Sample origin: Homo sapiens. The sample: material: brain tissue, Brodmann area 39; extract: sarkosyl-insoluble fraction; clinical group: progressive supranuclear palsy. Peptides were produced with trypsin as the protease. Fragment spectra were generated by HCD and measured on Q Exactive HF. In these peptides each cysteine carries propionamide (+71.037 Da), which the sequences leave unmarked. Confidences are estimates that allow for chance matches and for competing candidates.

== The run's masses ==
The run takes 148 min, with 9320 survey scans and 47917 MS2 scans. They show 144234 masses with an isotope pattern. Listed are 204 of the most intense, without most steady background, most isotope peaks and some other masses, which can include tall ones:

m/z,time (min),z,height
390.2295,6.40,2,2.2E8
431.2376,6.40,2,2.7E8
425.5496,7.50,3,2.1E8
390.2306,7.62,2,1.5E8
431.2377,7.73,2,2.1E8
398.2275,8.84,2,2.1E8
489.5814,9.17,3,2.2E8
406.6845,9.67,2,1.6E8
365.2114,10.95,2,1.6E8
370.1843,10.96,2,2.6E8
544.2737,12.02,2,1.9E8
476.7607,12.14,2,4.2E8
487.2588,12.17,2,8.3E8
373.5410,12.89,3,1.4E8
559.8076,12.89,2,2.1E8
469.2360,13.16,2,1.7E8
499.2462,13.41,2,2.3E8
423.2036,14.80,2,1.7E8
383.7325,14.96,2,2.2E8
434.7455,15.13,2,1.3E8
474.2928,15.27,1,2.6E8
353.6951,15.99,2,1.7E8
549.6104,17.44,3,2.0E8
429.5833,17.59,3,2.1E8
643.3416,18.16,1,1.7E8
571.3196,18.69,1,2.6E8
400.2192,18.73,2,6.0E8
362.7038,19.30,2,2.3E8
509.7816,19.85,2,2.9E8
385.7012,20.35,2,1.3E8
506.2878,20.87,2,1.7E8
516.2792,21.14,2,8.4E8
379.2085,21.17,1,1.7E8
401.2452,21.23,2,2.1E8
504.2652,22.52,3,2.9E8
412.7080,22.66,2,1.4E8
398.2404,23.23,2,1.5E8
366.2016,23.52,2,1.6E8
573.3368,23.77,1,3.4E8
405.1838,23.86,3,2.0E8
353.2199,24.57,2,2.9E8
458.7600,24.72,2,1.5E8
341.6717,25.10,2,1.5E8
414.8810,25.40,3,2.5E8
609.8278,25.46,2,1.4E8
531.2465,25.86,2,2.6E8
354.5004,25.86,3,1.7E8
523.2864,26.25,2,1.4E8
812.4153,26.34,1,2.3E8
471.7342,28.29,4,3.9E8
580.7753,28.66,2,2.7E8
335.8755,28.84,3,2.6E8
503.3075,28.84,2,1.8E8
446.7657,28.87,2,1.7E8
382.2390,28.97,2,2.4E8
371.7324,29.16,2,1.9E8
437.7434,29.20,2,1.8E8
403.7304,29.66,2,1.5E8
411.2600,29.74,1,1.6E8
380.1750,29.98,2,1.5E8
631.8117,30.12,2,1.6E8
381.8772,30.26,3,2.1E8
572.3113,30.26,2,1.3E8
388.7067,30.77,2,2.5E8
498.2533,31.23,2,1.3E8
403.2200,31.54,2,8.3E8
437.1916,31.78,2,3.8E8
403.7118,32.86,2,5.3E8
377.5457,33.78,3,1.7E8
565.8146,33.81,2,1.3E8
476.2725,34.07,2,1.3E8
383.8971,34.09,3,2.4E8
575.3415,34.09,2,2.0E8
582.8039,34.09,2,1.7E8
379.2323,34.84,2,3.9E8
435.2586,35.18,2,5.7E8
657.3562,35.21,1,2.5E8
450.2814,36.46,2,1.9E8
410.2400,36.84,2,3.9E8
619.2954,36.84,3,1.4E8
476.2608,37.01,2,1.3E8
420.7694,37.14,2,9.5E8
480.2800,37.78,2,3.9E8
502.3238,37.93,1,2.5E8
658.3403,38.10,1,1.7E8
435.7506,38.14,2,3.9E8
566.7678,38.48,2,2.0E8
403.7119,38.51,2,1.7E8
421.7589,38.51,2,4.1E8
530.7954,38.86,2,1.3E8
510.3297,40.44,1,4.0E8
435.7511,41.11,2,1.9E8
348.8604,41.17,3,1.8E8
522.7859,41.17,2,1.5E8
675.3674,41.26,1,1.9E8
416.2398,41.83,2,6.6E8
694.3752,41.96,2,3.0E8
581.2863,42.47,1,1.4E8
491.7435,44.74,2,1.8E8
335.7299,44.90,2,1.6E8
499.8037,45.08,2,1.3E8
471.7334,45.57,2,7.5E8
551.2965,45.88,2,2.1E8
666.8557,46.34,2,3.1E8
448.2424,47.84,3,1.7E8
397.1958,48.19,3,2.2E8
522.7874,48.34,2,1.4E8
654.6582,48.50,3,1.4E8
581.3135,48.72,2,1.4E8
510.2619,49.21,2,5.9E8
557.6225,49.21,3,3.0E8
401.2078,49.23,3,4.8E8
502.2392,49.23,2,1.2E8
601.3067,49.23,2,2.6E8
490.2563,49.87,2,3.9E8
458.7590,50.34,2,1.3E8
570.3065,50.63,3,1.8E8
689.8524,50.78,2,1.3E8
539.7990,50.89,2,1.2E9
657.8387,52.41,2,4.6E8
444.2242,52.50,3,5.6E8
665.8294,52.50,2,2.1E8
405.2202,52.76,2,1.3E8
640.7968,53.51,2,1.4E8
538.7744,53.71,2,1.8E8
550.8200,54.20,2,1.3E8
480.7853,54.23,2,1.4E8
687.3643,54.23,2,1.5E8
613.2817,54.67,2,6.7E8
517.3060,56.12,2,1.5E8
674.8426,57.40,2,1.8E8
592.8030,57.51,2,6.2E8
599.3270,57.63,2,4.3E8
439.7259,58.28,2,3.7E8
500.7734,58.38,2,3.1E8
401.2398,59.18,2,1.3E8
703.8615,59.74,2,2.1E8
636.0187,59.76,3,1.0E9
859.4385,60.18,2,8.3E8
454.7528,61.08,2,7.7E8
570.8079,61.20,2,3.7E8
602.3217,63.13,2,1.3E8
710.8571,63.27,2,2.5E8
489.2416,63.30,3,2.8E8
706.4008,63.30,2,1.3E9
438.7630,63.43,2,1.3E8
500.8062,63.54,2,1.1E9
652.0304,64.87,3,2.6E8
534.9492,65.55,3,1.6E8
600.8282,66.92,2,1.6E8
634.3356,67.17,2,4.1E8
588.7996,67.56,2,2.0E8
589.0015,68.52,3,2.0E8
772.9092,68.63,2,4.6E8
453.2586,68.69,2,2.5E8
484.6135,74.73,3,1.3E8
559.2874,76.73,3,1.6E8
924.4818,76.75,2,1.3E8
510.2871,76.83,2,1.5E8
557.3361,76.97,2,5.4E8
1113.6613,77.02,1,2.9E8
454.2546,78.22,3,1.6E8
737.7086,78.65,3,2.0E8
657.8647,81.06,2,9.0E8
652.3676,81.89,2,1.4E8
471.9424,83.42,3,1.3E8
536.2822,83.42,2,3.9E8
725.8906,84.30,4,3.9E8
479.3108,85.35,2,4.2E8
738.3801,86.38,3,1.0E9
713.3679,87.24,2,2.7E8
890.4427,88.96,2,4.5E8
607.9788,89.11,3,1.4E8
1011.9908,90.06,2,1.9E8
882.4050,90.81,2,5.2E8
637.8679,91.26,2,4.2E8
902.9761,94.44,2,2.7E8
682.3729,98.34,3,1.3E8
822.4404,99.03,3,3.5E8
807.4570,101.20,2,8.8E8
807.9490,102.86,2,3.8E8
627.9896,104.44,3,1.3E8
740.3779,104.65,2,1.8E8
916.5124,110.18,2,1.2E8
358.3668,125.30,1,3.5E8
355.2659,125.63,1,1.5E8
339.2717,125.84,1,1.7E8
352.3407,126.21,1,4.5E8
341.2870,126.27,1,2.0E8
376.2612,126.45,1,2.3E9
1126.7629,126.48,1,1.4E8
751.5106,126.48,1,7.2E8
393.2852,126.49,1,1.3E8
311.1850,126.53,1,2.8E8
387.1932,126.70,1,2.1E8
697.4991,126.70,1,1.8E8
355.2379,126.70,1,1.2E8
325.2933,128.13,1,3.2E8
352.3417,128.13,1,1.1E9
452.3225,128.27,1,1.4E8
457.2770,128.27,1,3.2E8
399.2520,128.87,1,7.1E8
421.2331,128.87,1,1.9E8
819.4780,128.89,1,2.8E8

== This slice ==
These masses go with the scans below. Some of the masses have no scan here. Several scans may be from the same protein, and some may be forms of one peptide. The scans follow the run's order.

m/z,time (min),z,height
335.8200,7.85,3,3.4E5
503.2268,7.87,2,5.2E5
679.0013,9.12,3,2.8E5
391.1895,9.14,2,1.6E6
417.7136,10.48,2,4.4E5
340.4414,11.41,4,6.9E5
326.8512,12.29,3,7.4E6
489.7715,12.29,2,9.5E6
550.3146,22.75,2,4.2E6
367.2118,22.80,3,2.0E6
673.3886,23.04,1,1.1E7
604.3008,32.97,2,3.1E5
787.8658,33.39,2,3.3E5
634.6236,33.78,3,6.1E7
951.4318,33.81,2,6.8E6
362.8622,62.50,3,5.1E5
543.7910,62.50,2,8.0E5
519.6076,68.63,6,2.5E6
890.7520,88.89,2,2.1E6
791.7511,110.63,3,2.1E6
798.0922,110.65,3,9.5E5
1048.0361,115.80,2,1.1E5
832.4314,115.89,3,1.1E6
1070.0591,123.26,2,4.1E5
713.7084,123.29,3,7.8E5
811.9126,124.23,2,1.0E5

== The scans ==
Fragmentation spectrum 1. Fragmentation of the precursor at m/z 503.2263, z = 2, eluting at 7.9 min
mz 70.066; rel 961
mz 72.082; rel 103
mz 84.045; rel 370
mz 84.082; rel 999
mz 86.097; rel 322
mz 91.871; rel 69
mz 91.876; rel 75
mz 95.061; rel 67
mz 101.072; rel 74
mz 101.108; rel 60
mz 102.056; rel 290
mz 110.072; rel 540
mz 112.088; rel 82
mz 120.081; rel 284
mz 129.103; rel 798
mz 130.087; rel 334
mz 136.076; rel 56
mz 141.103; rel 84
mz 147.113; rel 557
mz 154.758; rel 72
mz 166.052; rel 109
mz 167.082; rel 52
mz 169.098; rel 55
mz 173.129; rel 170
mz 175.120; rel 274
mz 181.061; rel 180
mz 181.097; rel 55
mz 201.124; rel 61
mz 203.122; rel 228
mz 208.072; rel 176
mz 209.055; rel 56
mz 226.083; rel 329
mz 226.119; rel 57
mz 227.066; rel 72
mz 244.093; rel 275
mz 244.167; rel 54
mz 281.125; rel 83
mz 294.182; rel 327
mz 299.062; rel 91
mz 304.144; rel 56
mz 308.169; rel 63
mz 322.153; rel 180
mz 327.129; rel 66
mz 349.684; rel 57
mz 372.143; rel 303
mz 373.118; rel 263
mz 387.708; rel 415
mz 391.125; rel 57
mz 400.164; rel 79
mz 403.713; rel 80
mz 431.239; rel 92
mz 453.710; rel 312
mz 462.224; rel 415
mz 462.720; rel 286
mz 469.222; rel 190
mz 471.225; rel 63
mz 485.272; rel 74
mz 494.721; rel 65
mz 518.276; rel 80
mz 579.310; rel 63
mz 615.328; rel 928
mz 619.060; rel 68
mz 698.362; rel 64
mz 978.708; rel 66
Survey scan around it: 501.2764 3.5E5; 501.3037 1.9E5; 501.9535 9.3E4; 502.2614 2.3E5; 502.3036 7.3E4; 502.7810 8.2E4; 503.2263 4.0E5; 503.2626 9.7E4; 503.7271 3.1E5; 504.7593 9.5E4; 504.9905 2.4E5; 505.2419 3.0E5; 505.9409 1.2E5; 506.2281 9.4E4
Assignments: y1 (147.11) | y2 (294.18) | y3 (431.24) | y4 (518.28) | y5 (615.33) | y5++ (308.17) | b2 (244.09) | b3 (391.13) | y1-H2O (129.10) | y1-NH3 (130.09) | y6-CH4SO (698.36) | b2-H2O (226.08) | b2-NH3 (227.07) | b3-CH4SO (327.13) | b3-H2O (373.12) | a1 (102.06) | parent-CH4SO++ (471.23) | parent-NH3++ (494.72) | int(PSH) (322.15) | int(PSHF) (469.22) | Imm-P (70.07) | Imm-E-H2O (84.05) | Imm-K-NH3 (84.08) | Imm-K (101.11) | Imm-H (110.07) | Imm-F (120.08)
Proposed peptide: ENM(ox)PSHFK (confidence 99%)
From: Phosphatidylinositol 5-phosphate 4-kinase type-2 alpha (PIP4K2A, P48426)

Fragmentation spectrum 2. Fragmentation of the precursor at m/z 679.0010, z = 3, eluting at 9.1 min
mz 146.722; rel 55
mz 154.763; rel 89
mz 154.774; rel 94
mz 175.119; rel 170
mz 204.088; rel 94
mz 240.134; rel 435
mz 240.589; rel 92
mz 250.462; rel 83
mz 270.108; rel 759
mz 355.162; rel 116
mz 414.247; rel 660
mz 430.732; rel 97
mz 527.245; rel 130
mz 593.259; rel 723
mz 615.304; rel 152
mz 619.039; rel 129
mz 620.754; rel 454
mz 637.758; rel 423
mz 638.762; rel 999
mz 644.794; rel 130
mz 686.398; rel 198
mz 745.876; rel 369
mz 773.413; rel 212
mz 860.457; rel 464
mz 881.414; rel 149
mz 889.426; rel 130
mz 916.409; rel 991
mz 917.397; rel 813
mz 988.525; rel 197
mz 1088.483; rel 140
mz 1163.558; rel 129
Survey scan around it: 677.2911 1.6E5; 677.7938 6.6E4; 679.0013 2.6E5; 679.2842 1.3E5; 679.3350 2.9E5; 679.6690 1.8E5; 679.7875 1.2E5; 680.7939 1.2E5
Assignments: y1 (175.12) | y4 (414.25) | y7 (686.40) | y8 (773.41) | y9 (860.46) | y9++ (430.73) | y10 (988.53) | y14++ (745.88) | y17++ (889.43) | b2-H2O (240.13) | b3-H2O (355.16) | b5-H2O (527.25)
Proposed peptide: EKDTATLNCQSSGSKPAAR (confidence 90%)
From: Cell adhesion molecule 3 (CADM3, Q8N126)

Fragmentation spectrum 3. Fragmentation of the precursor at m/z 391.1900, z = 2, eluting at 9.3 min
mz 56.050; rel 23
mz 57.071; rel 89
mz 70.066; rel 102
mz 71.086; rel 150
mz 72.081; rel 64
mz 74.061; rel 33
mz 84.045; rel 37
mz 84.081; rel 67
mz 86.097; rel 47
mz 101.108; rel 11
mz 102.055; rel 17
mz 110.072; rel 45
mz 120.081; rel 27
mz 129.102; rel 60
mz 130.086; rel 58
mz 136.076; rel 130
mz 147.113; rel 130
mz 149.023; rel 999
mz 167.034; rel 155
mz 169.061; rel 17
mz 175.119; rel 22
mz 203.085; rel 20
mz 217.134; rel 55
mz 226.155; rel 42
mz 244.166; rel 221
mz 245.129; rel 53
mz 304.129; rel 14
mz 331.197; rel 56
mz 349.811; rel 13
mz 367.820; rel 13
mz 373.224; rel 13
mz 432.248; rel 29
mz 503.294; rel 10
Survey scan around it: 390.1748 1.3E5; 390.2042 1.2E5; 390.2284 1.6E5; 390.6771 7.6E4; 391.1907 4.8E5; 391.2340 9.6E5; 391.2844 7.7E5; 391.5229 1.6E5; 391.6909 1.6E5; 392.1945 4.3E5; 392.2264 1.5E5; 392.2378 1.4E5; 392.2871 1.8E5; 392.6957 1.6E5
Assignments: y1 (147.11) | y2 (244.17) | y3 (331.20) | y4 (432.25) | y1-H2O (129.10) | y1-NH3 (130.09) | y2-H2O (226.16) | b2-H2O (169.06) | a1 (102.06) | Imm-P (70.07) | Imm-T (74.06) | Imm-E-H2O (84.05) | Imm-K-NH3 (84.08) | Imm-K (101.11) | Imm-Y (136.08)
Proposed peptide: EGYTSPK (confidence 99%)
From: Prolyl endopeptidase (PREP, P48147)

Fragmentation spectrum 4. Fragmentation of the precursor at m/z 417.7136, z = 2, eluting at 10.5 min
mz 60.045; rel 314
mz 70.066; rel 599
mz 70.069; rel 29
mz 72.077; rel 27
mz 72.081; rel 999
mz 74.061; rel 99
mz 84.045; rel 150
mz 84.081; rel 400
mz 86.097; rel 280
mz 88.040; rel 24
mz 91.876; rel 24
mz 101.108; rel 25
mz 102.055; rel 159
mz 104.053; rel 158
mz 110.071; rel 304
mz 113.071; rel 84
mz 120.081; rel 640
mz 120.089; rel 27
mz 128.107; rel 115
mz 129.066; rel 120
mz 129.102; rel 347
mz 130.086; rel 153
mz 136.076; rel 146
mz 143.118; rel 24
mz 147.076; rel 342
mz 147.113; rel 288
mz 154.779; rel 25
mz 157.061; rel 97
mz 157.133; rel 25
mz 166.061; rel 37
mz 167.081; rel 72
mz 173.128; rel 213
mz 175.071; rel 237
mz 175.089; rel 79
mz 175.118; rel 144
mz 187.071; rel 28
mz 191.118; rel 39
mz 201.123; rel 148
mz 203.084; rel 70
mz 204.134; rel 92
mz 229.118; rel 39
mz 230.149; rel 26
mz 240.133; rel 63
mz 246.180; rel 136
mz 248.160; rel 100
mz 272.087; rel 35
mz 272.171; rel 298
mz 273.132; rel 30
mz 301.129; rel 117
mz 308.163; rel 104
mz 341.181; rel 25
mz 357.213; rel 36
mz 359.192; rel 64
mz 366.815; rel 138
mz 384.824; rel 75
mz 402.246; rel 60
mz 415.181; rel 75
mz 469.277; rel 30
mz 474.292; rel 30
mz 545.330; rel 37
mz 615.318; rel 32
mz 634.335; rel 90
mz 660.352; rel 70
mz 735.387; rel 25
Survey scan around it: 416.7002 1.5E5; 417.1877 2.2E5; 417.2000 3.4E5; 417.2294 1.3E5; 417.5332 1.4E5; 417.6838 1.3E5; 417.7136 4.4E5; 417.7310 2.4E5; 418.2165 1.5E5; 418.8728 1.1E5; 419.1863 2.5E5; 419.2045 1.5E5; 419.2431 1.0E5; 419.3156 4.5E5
Assignments: y1 (147.11) | y2 (246.18) | y4 (474.29) | y5 (545.33) | y6 (660.35) | b2 (175.07) | y1-H2O (129.10) | y1-NH3 (130.09) | y3-H2O (357.21) | b2-H2O (157.06) | b3-H2O (272.09) | a1 (60.05) | a2 (147.08) | int(DAVE) (415.18) | Imm-V (72.08) | Imm-E-H2O (84.05) | Imm-K-NH3 (84.08) | Imm-D (88.04) | Imm-K (101.11) | Imm-E (102.06)
Proposed peptide: SSDAVEVK (confidence 99%)
From: Brevican core protein (BCAN, Q96GW7)

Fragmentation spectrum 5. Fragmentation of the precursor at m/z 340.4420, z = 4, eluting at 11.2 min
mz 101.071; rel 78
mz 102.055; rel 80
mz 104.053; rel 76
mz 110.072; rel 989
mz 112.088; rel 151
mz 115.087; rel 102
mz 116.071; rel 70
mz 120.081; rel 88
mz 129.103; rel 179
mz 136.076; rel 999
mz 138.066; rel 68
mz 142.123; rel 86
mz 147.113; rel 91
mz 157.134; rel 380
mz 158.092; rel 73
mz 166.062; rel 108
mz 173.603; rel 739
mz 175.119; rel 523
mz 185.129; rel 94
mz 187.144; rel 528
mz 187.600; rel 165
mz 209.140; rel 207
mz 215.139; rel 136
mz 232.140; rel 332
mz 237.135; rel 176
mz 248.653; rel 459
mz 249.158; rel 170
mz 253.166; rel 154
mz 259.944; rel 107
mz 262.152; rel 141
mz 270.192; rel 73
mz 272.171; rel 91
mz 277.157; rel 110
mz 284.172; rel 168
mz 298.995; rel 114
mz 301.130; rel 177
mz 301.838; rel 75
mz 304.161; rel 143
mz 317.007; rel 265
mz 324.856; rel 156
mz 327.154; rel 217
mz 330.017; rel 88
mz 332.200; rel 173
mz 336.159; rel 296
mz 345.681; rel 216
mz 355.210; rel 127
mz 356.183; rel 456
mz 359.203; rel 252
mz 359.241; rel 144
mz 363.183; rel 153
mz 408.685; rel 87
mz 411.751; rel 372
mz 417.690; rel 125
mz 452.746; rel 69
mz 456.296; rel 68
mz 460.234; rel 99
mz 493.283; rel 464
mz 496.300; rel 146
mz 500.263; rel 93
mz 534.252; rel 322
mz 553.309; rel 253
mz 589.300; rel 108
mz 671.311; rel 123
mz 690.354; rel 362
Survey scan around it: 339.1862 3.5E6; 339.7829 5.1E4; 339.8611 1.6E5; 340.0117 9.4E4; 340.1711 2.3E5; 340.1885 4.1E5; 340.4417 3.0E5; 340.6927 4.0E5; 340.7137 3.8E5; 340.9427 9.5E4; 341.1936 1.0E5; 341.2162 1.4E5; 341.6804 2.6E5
Assignments: y1 (175.12) | y2 (262.15) | y3 (359.20) | y5 (553.31) | y5++ (277.16) | y6++ (355.21) | y7++ (411.75) | y8++ (493.28) | b2 (237.14) | b3++ (187.60) | b7+++ (301.84) | y1-NH3 (158.09) | b3-H2O (356.18) | a2 (209.14) | Imm-H (110.07) | Imm-R-NH3 (112.09) | Imm-Y (136.08)
Proposed peptide: HVHYLRPPPSR (confidence 99%)
From: Brevican core protein (BCAN, Q96GW7)

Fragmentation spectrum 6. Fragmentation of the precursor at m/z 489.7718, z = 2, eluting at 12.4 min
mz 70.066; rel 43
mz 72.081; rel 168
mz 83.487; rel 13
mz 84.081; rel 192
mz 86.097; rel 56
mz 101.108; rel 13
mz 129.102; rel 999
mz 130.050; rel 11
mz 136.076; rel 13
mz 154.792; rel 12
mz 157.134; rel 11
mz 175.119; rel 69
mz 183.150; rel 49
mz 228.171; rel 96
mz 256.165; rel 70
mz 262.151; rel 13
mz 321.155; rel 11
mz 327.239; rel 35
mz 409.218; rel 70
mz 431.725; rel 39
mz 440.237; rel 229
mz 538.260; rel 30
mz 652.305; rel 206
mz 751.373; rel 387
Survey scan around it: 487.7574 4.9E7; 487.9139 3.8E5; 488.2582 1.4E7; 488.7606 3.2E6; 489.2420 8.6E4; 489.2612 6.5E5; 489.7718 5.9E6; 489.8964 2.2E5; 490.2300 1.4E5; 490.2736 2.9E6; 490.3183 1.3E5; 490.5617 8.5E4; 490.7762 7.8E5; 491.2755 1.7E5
Assignments: y1 (175.12) | y3 (409.22) | y4 (538.26) | y5 (652.31) | y6 (751.37) | y7++ (440.24) | b2 (228.17) | b3 (327.24) | y2-NH3 (321.16) | y7-NH3++ (431.73) | Imm-V (72.08) | Imm-K-NH3 (84.08) | Imm-K (101.11) | Imm-Y (136.08)
Proposed peptide: VKVNEAYR (confidence 99%)
From: Brevican core protein (BCAN, Q96GW7)

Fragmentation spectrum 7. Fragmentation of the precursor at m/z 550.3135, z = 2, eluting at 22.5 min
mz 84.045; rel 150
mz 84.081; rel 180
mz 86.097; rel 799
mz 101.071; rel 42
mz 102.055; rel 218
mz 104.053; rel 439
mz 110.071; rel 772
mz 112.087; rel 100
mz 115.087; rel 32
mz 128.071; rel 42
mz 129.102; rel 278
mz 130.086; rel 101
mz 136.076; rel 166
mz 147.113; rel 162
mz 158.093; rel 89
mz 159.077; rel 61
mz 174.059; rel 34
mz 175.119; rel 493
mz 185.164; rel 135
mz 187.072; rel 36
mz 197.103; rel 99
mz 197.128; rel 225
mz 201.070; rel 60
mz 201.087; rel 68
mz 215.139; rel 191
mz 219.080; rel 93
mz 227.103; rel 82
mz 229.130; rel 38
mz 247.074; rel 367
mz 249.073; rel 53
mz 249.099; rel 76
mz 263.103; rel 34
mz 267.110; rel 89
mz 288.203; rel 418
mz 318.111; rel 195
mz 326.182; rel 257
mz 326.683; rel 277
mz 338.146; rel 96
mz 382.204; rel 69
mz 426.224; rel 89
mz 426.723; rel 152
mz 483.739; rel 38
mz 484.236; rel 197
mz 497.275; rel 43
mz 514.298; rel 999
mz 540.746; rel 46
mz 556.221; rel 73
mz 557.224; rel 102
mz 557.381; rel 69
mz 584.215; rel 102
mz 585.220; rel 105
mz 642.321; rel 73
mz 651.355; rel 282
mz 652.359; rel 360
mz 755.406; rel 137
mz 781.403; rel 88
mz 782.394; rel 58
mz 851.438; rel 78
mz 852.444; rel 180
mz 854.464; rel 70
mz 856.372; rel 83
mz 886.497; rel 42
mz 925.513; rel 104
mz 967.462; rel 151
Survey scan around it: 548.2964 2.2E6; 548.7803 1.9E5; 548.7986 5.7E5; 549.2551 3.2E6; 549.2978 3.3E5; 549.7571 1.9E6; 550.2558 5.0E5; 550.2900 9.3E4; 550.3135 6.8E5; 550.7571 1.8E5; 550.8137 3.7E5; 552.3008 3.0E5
Assignments: y1 (175.12) | y5 (557.38) | y8 (886.50) | b6 (642.32) | b7 (755.41) | b9 (925.51) | y1-NH3 (158.09) | y2-NH3 (229.13) | b2-NH3 (197.10) | Imm-E-H2O (84.05) | Imm-L/I (86.10) | Imm-E (102.06) | Imm-R-NH3 (112.09)
Proposed peptide: GREAEVLVAR (confidence 99%)
From: Brevican core protein (BCAN, Q96GW7)
Further peaks fit a co-eluting peptide: MDAEHPELR (2+), giving b2 (247.07) | y2 (288.20) | b3 (318.11) | y4 (514.30) | b5 (584.22) | y5 (651.36) | y7 (851.44)

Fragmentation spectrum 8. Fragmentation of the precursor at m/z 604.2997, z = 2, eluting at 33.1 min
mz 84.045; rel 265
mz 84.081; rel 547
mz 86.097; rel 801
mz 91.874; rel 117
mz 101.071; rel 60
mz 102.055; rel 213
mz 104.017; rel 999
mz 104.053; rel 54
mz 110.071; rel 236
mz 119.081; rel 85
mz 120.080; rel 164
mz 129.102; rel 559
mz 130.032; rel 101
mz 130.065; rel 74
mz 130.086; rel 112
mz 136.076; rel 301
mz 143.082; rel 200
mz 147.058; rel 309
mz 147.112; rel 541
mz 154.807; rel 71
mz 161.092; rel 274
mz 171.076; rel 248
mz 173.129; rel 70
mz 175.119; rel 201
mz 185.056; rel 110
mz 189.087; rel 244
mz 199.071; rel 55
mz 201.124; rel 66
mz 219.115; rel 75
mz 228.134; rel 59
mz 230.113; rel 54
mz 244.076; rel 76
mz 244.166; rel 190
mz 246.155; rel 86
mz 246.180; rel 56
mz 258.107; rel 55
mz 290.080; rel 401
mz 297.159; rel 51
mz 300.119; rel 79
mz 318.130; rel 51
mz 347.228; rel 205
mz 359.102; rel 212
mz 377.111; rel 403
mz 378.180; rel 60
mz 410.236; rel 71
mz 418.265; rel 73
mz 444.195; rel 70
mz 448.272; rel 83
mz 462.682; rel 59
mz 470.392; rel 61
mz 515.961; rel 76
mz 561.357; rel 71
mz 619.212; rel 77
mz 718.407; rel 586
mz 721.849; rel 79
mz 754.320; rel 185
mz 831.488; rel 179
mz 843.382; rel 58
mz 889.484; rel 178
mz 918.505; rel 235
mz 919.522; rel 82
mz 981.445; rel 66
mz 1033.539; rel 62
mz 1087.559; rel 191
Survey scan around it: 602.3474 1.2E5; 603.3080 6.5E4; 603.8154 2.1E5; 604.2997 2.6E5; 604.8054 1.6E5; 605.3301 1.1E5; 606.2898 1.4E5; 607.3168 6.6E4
Assignments: y1 (147.11) | y2 (246.18) | y3 (347.23) | y4 (418.27) | y8 (718.41) | y9 (831.49) | b2 (290.08) | b3 (377.11) | y1-H2O (129.10) | y1-NH3 (130.09) | b3-H2O (359.10) | a1 (147.06) | int(GVA) (228.13) | Imm-K-NH3 (84.08) | Imm-L/I (86.10)
Proposed peptide: CDSLGSGVATVK (confidence 90%)
From: Reticulon-3 (RTN3, O95197)

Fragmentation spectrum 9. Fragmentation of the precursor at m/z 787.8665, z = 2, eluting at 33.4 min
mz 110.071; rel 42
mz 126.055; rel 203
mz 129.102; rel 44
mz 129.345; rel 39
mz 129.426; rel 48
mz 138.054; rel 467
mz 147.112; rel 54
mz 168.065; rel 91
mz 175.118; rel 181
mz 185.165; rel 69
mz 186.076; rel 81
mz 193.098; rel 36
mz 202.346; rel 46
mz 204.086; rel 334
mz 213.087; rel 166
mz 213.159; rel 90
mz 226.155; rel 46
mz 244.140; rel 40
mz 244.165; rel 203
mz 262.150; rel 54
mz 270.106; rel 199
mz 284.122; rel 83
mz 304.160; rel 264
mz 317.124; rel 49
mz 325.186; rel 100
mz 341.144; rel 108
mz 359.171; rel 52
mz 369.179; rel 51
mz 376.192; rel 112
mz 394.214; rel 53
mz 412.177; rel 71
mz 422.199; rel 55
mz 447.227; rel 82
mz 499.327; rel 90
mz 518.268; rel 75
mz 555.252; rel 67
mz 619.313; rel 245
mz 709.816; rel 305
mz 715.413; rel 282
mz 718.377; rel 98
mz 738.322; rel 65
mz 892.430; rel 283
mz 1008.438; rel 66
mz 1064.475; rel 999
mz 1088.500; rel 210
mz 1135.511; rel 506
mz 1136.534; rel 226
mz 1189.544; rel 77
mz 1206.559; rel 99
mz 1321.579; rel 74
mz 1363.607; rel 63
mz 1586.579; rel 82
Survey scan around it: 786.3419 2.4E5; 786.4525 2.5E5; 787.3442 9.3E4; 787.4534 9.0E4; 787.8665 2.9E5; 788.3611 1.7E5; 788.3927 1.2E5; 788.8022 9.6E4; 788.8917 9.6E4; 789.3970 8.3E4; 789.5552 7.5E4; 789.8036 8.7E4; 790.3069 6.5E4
Assignments: y1 (175.12) | y4 (376.19) | y5 (447.23) | y6 (518.27) | y7 (619.31) | y8 (718.38) | y9 (892.43) | y11 (1064.48) | y12 (1135.51) | y13 (1206.56) | y14 (1321.58) | y15++ (709.82) | y16++ (738.32) | b4 (369.18) | y4-NH3 (359.17) | y13-NH3 (1189.54) | b5-H2O (422.20) | a2 (129.10) | a3 (226.16) | int(PD) (213.09) | int(GPD) (270.11) | int(PDA) (284.12) | int(GPDA) (341.14)
Proposed peptide: VGPDAAGDCVTAASGGR (confidence 99%)
From: Inactive phospholipase C-like protein 1 (PLCL1, Q15111)

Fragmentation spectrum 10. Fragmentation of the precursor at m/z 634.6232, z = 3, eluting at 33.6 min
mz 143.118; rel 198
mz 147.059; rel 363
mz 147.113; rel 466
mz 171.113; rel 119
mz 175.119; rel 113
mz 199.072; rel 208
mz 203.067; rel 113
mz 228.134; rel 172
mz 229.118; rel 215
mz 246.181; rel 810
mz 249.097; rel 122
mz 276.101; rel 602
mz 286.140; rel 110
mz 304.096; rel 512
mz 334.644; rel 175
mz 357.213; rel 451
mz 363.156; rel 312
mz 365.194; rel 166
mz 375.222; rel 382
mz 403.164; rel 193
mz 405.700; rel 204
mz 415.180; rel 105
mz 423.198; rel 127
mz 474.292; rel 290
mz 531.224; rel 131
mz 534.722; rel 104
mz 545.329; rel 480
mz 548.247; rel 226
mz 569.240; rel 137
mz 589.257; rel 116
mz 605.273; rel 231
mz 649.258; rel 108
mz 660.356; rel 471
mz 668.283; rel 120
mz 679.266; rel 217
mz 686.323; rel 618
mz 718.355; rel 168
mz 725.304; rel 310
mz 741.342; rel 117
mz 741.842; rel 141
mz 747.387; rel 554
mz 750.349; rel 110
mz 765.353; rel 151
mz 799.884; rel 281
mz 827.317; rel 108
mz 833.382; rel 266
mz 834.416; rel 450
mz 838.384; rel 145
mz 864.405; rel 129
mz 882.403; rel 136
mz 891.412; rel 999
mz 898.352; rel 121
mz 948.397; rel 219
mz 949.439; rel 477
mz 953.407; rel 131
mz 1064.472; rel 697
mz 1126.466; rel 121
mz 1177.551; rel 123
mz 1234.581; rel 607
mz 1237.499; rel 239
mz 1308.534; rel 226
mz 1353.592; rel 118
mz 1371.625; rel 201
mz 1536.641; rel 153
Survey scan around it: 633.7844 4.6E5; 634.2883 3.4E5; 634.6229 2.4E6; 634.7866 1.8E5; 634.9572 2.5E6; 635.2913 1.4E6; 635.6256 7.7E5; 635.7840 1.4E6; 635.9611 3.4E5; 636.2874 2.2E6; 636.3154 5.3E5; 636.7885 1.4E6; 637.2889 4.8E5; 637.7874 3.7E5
Compared with scan 4, this peptide measures about 1067.44 Da heavier. The peaks in common include scan 4's y1, y2, y4, y5 and y6.
Assignments: y1 (147.11) | y2 (246.18) | y3 (375.22) | y4 (474.29) | y5 (545.33) | y6 (660.36) | y7 (747.39) | y8 (834.42) | y9 (949.44) | y10 (1064.47) | y11 (1177.55) | y12 (1234.58) | y13 (1371.63) | y13++ (686.32) | y14++ (750.35) | y15++ (799.88) | y16++ (864.41) | b2 (304.10) | b3 (403.16) | b4 (531.22) | b5 (668.28) | b5++ (334.64) | b6 (725.30) | b6++ (363.16) | b7 (838.38) | b8 (953.41) | b9++ (534.72) | b12++ (679.27) | y3-H2O (357.21) | y7-H2O++ (365.19) | y14-H2O++ (741.34) | y14-NH3++ (741.84) | b10-H2O++ (569.24) | a1 (147.06) | a2 (276.10) | int(GI-CO) (143.12) | int(GI) (171.11) | int(DS) (203.07) | int(VQ) (228.13) | int(EV) (229.12) | int(GID) (286.14) | int(DAVE) (415.18) | int(HGID) (423.20)
Proposed peptide: CEVQHGIDDSSDAVEVK (confidence 99%)
From: Brevican core protein (BCAN, Q96GW7)

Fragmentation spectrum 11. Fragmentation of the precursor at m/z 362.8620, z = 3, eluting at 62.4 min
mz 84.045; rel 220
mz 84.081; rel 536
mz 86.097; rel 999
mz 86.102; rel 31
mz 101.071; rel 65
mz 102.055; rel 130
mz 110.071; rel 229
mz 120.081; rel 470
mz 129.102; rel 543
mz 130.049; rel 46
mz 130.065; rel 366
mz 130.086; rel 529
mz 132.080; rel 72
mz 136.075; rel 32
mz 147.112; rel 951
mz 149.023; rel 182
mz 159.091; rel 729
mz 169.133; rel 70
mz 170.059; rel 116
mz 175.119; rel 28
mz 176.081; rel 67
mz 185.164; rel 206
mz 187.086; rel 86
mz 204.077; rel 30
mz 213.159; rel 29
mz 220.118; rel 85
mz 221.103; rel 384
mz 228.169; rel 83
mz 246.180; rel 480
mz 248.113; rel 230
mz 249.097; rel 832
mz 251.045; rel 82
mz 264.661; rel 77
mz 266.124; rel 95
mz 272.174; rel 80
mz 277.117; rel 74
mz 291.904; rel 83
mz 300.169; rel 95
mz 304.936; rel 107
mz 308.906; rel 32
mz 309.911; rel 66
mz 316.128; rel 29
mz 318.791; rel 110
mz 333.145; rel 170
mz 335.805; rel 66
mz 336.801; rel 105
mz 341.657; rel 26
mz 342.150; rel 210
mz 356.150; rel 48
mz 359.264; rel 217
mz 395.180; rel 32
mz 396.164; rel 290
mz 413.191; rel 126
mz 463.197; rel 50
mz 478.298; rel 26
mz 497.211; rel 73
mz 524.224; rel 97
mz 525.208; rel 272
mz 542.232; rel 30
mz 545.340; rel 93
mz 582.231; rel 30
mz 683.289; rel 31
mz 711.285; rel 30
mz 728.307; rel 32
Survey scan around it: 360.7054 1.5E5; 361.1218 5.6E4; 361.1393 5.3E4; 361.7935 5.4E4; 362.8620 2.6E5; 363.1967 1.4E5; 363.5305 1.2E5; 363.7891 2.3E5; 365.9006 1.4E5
Assignments: y1 (147.11) | y2 (246.18) | y3 (359.26) | y4 (545.34) | b2 (266.12) | b3 (413.19) | b4 (542.23) | b5 (728.31) | y1-H2O (129.10) | y1-NH3 (130.09) | y2-H2O (228.17) | y4-NH3++ (264.66) | b2-H2O (248.11) | b2-NH3 (249.10) | b3-H2O (395.18) | b3-NH3 (396.16) | b4-H2O (524.22) | b4-NH3 (525.21) | b5-NH3 (711.29) | b5-NH3++ (356.15) | a1 (101.07) | int(LV-CO) (185.16) | int(LV) (213.16) | int(WL-CO) (272.17) | int(FE) (277.12) | int(WL) (300.17) | int(EW) (316.13) | int(FEW) (463.20) | Imm-E-H2O (84.05) | Imm-K-NH3 (84.08) | Imm-L/I (86.10) | Imm-E (102.06) | Imm-H (110.07) | Imm-F (120.08) | Imm-W (159.09)
Proposed peptide: QHFEWLVK (confidence 99%)
From: Prolyl endopeptidase (PREP, P48147)

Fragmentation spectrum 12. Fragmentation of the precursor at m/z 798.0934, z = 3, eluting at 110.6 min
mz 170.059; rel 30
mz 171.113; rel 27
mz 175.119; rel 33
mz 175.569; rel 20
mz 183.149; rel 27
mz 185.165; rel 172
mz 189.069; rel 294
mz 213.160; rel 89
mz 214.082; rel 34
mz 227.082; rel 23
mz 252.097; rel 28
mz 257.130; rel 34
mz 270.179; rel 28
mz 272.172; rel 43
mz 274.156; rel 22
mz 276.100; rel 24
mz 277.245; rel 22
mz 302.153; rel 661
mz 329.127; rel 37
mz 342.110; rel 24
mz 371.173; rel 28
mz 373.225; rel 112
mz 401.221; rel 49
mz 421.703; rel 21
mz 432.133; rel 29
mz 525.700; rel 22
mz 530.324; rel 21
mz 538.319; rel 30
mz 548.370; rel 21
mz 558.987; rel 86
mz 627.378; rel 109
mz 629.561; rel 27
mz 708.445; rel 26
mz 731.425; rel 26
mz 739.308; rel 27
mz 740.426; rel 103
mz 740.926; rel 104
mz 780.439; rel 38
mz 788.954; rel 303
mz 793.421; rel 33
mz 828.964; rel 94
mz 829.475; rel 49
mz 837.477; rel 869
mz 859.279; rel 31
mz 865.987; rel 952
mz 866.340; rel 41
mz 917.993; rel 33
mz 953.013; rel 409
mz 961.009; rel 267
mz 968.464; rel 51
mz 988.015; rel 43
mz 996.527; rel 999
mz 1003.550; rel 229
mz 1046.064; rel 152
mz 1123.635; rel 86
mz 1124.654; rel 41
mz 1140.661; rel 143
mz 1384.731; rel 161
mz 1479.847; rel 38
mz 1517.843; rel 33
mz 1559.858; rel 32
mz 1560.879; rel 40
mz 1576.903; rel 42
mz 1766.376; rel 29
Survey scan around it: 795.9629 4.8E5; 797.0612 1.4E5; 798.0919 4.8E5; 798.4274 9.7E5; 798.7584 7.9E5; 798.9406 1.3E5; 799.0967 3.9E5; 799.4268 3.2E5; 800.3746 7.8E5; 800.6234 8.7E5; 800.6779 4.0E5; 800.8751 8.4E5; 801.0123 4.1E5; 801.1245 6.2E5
Assignments: y1 (175.12) | y2 (272.17) | y6 (731.43) | y10 (1140.66) | y11++ (627.38) | y13 (1479.85) | y13++ (740.43) | y14 (1576.90) | y14++ (788.95) | y15++ (837.48) | y16++ (865.99) | y17++ (953.01) | y18++ (996.53) | y19++ (1046.06) | b2 (189.07) | b3 (302.15) | b4 (401.22) | y10-NH3 (1123.64) | y14-NH3 (1559.86) | y14-NH3++ (780.44) | y15-NH3++ (828.96) | y18-NH3++ (988.02) | a3 (274.16) | a4 (373.23) | int(GL) (171.11) | int(LV-CO) (185.17) | int(LV) (213.16) | int(GLV) (270.18) | int(CGP) (329.13) | y13++ isotope (740.93)
Proposed peptide: MGLVSCGPPPELPLAQVFGRPR (confidence 99%)
From: Brevican core protein (BCAN, Q96GW7)

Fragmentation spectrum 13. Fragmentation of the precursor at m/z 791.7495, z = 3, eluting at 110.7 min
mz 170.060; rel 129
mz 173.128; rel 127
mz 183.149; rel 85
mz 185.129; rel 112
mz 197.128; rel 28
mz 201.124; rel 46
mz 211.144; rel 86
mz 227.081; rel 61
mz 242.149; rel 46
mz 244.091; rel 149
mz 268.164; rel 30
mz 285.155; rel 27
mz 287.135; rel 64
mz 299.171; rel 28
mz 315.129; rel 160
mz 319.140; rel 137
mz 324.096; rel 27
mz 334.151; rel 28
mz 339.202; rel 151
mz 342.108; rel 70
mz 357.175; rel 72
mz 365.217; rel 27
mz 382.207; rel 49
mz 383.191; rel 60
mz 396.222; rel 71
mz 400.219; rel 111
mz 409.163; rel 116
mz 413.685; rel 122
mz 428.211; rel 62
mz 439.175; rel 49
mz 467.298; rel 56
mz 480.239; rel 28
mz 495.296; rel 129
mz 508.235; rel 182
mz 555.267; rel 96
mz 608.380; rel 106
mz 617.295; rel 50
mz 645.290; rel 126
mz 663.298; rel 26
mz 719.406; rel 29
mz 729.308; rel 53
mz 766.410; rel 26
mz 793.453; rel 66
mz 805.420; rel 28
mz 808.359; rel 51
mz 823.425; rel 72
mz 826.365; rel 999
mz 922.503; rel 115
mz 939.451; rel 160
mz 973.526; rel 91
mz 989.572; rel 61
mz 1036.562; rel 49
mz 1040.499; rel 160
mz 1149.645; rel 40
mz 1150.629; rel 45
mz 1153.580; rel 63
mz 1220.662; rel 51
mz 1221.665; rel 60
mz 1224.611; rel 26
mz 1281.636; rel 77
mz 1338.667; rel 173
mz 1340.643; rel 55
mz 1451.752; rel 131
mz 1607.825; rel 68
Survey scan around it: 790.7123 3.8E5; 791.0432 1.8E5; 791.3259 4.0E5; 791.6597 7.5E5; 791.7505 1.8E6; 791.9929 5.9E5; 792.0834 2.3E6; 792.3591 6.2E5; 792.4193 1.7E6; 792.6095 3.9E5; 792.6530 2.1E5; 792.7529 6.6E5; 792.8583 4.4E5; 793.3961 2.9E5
Assignments: y2 (319.14) | y4 (555.27) | y5 (729.31) | y6 (826.37) | y6++ (413.69) | y7 (939.45) | y8 (1040.50) | y9 (1153.58) | y10 (1224.61) | y11 (1281.64) | y12 (1338.67) | y13 (1451.75) | y15 (1607.83) | y18++ (973.53) | b2 (185.13) | b3 (242.15) | b4 (357.18) | b5 (428.21) | b8 (766.41) | b9 (823.43) | b10 (922.50) | b13 (1149.65) | b14 (1220.66) | b9-H2O (805.42) | a5 (400.22) | int(PL-CO) (183.15) | int(PL) (211.14) | int(AGD) (244.09) | int(QGV) (285.16) | int(LQG) (299.17) | int(AGDA) (315.13) | int(PLQ) (339.20) | int(PLQG) (396.22) | int(PCH) (409.16) | int(PLQGV) (495.30) | int(PCHV) (508.24) | int(PLQGVL) (608.38) | int(PCHVH) (645.29) | b14 isotope (1221.67)
Proposed peptide: IAGDAPLQGVLGGALTIPCHVHY (confidence 99%)
From: Brevican core protein (BCAN, Q96GW7)

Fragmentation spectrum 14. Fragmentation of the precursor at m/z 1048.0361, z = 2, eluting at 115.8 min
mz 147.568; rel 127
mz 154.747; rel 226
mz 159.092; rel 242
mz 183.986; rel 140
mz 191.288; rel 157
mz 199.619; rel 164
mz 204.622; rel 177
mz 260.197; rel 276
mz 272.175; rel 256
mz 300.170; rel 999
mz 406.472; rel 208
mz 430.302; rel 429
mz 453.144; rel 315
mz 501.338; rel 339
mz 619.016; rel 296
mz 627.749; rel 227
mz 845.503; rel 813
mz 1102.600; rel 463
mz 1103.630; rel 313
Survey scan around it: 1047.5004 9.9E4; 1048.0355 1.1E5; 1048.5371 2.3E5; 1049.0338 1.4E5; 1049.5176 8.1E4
Assignments: y2 (260.20) | y4 (430.30) | y5 (501.34) | y9 (845.50) | y11 (1102.60) | b2 (300.17) | a2 (272.18) | int(YCD) (453.14) | Imm-W (159.09)
Proposed peptide: LWYCDLQQESSGIAGILK (confidence 90%)
From: Prolyl endopeptidase (PREP, P48147)

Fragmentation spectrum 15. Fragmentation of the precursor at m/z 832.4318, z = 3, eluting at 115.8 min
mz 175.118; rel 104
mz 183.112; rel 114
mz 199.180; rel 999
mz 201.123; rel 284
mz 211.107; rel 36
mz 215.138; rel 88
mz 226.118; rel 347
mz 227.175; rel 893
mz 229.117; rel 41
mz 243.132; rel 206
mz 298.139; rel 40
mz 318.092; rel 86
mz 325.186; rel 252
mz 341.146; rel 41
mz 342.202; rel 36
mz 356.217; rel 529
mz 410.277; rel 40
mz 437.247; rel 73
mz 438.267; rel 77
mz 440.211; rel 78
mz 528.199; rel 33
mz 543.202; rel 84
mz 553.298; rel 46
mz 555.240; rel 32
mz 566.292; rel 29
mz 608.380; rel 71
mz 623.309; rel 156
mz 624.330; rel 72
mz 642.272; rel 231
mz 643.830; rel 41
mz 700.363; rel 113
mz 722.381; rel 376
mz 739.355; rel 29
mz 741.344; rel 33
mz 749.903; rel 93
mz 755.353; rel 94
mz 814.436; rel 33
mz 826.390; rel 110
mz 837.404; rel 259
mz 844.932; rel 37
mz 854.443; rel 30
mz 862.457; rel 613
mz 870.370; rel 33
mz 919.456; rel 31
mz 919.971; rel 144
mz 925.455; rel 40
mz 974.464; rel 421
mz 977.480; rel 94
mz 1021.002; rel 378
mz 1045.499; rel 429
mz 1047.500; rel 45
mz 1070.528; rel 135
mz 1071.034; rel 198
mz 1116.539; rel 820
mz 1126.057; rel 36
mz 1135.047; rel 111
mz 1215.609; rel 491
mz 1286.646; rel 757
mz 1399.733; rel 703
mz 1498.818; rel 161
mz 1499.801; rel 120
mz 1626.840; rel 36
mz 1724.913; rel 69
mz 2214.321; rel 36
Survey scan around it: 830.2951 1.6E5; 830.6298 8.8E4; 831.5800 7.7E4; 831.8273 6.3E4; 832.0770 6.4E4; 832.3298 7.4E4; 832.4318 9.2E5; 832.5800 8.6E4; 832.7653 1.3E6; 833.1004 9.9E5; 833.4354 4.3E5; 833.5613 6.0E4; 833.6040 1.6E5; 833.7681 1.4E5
Assignments: y1 (175.12) | y3 (437.25) | y4 (566.29) | y5 (623.31) | y6 (722.38) | y7 (837.40) | y8 (974.46) | y9 (1045.50) | y10 (1116.54) | y11 (1215.61) | y12 (1286.65) | y12++ (643.83) | y13 (1399.73) | y13++ (700.36) | y14 (1498.82) | y14++ (749.90) | y15 (1626.84) | y16++ (862.46) | y17++ (919.97) | y18++ (977.48) | y19++ (1021.00) | y20++ (1070.53) | y21++ (1135.05) | b2 (227.18) | b3 (356.22) | y21-H2O++ (1126.06) | a2 (199.18) | int(EV-CO) (201.12) | int(EV-H2O) (211.11) | int(LE-CO) (215.14) | int(PQ) (226.12) | int(EV) (229.12) | int(LE) (243.13) | int(SDD) (318.09) | int(PQV) (325.19) | int(DPQ) (341.15) | int(LEV) (342.20) | int(PQVL) (438.27) | int(DPQV) (440.21) | y20++ isotope (1071.03)
Proposed peptide: LLEVSDDPQVLAVAAHDVGEYVR (confidence 99%)
From: V-type proton ATPase subunit H (ATP6V1H, Q9UI12)

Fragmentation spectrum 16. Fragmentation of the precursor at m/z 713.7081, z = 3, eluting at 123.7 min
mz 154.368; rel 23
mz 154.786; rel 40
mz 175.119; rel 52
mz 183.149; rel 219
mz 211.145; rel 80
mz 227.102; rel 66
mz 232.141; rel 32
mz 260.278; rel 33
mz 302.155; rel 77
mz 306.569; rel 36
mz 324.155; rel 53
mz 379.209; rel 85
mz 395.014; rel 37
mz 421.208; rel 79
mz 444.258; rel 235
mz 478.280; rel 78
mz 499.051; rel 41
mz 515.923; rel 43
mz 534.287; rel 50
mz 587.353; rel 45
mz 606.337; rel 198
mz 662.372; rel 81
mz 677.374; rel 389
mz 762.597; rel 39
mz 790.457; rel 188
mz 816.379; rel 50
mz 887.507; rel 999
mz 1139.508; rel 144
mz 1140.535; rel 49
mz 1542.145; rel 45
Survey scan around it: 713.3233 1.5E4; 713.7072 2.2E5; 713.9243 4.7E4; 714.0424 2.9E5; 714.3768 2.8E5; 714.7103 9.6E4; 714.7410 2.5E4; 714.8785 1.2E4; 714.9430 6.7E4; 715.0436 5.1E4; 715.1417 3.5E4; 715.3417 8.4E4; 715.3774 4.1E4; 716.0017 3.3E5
Relative to scan 12, this peptide measures about 253.16 Da lighter. Shared peaks include that scan's b3 and y1. Shifted by that mass, divided by the ion's charge: scan 12's y6 to 478.28 (y4 here), y10 to 887.51 (y8 here), y14++ to 662.37 (y12++ here).
Assignments: y1 (175.12) | y2 (232.14) | y3 (379.21) | y4 (478.28) | y5 (606.34) | y6 (677.37) | y7 (790.46) | y8 (887.51) | y8++ (444.26) | y12++ (662.37) | b3 (302.16) | b8 (816.38) | b11 (1139.51) | int(LP-CO) (183.15) | int(LP) (211.15) | int(PE) (227.10) | int(PPE) (324.16) | int(PPPE) (421.21)
Proposed peptide: MGLVSCGPPPELPLAQVFGR (confidence 99%)
From: Brevican core protein (BCAN, Q96GW7)

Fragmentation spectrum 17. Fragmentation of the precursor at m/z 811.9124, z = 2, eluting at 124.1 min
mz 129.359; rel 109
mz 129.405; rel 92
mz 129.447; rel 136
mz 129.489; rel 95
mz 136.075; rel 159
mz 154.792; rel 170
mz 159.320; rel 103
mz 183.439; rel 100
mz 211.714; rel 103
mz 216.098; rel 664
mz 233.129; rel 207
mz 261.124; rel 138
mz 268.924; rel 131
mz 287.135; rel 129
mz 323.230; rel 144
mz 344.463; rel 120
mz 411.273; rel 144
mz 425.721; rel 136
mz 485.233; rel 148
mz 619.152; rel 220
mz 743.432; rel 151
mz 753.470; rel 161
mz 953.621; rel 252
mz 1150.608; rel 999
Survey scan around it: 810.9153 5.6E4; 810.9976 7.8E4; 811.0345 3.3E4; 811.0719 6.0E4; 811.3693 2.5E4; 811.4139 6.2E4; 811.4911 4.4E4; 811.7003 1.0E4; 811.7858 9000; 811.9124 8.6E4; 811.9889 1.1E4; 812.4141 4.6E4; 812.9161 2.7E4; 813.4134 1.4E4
Assignments: y6 (743.43) | y9 (1150.61) | b2 (216.10) | b3 (287.14) | int(PY-CO) (233.13) | int(PY) (261.12) | Imm-Y (136.08)
Proposed peptide: NTAWPYFLPMLNR (confidence 70%)
From: V-type proton ATPase subunit H (ATP6V1H, Q9UI12), if the peptide is right

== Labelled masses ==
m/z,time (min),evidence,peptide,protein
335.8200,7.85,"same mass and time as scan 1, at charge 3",ENM(ox)PSHFK,PIP4K2A
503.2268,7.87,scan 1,ENM(ox)PSHFK,PIP4K2A
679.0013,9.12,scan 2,EKDTATLNCQSSGSKPAAR,CADM3
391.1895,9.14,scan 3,EGYTSPK,PREP
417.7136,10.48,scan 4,SSDAVEVK,BCAN
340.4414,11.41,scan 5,HVHYLRPPPSR,BCAN
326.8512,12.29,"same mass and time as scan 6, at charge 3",VKVNEAYR,BCAN
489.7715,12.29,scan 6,VKVNEAYR,BCAN
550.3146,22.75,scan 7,GREAEVLVAR,BCAN
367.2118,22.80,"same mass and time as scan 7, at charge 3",GREAEVLVAR,BCAN
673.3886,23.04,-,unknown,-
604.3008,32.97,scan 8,CDSLGSGVATVK,RTN3
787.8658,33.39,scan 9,VGPDAAGDCVTAASGGR,PLCL1
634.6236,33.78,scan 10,CEVQHGIDDSSDAVEVK,BCAN
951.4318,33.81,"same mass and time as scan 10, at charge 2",CEVQHGIDDSSDAVEVK,BCAN
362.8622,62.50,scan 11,QHFEWLVK,PREP
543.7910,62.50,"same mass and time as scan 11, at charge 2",QHFEWLVK,PREP
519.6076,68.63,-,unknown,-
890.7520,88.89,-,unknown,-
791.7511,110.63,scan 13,IAGDAPLQGVLGGALTIPCHVHY,BCAN
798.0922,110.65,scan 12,MGLVSCGPPPELPLAQVFGRPR,BCAN
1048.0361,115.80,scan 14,LWYCDLQQESSGIAGILK,PREP
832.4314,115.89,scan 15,LLEVSDDPQVLAVAAHDVGEYVR,ATP6V1H
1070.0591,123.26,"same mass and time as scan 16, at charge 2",MGLVSCGPPPELPLAQVFGR,BCAN
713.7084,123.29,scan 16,MGLVSCGPPPELPLAQVFGR,BCAN
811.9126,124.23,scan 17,NTAWPYFLPMLNR (uncertain),"ATP6V1H, if the peptide is right"

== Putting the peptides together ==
- Scans 3, 11 and 14: 3 peptides of Prolyl endopeptidase (PREP, P48147). These scans cover residues 261-278, 540-546 and 606-613 of its 710 residues.
- Scans 4, 5, 6, 7, 10, 12, 13 and 16: 8 peptides of Brevican core protein (BCAN, Q96GW7). These scans cover residues 39-68, 85-94, 98-105, 137-153 and 810-831 of its 911 residues.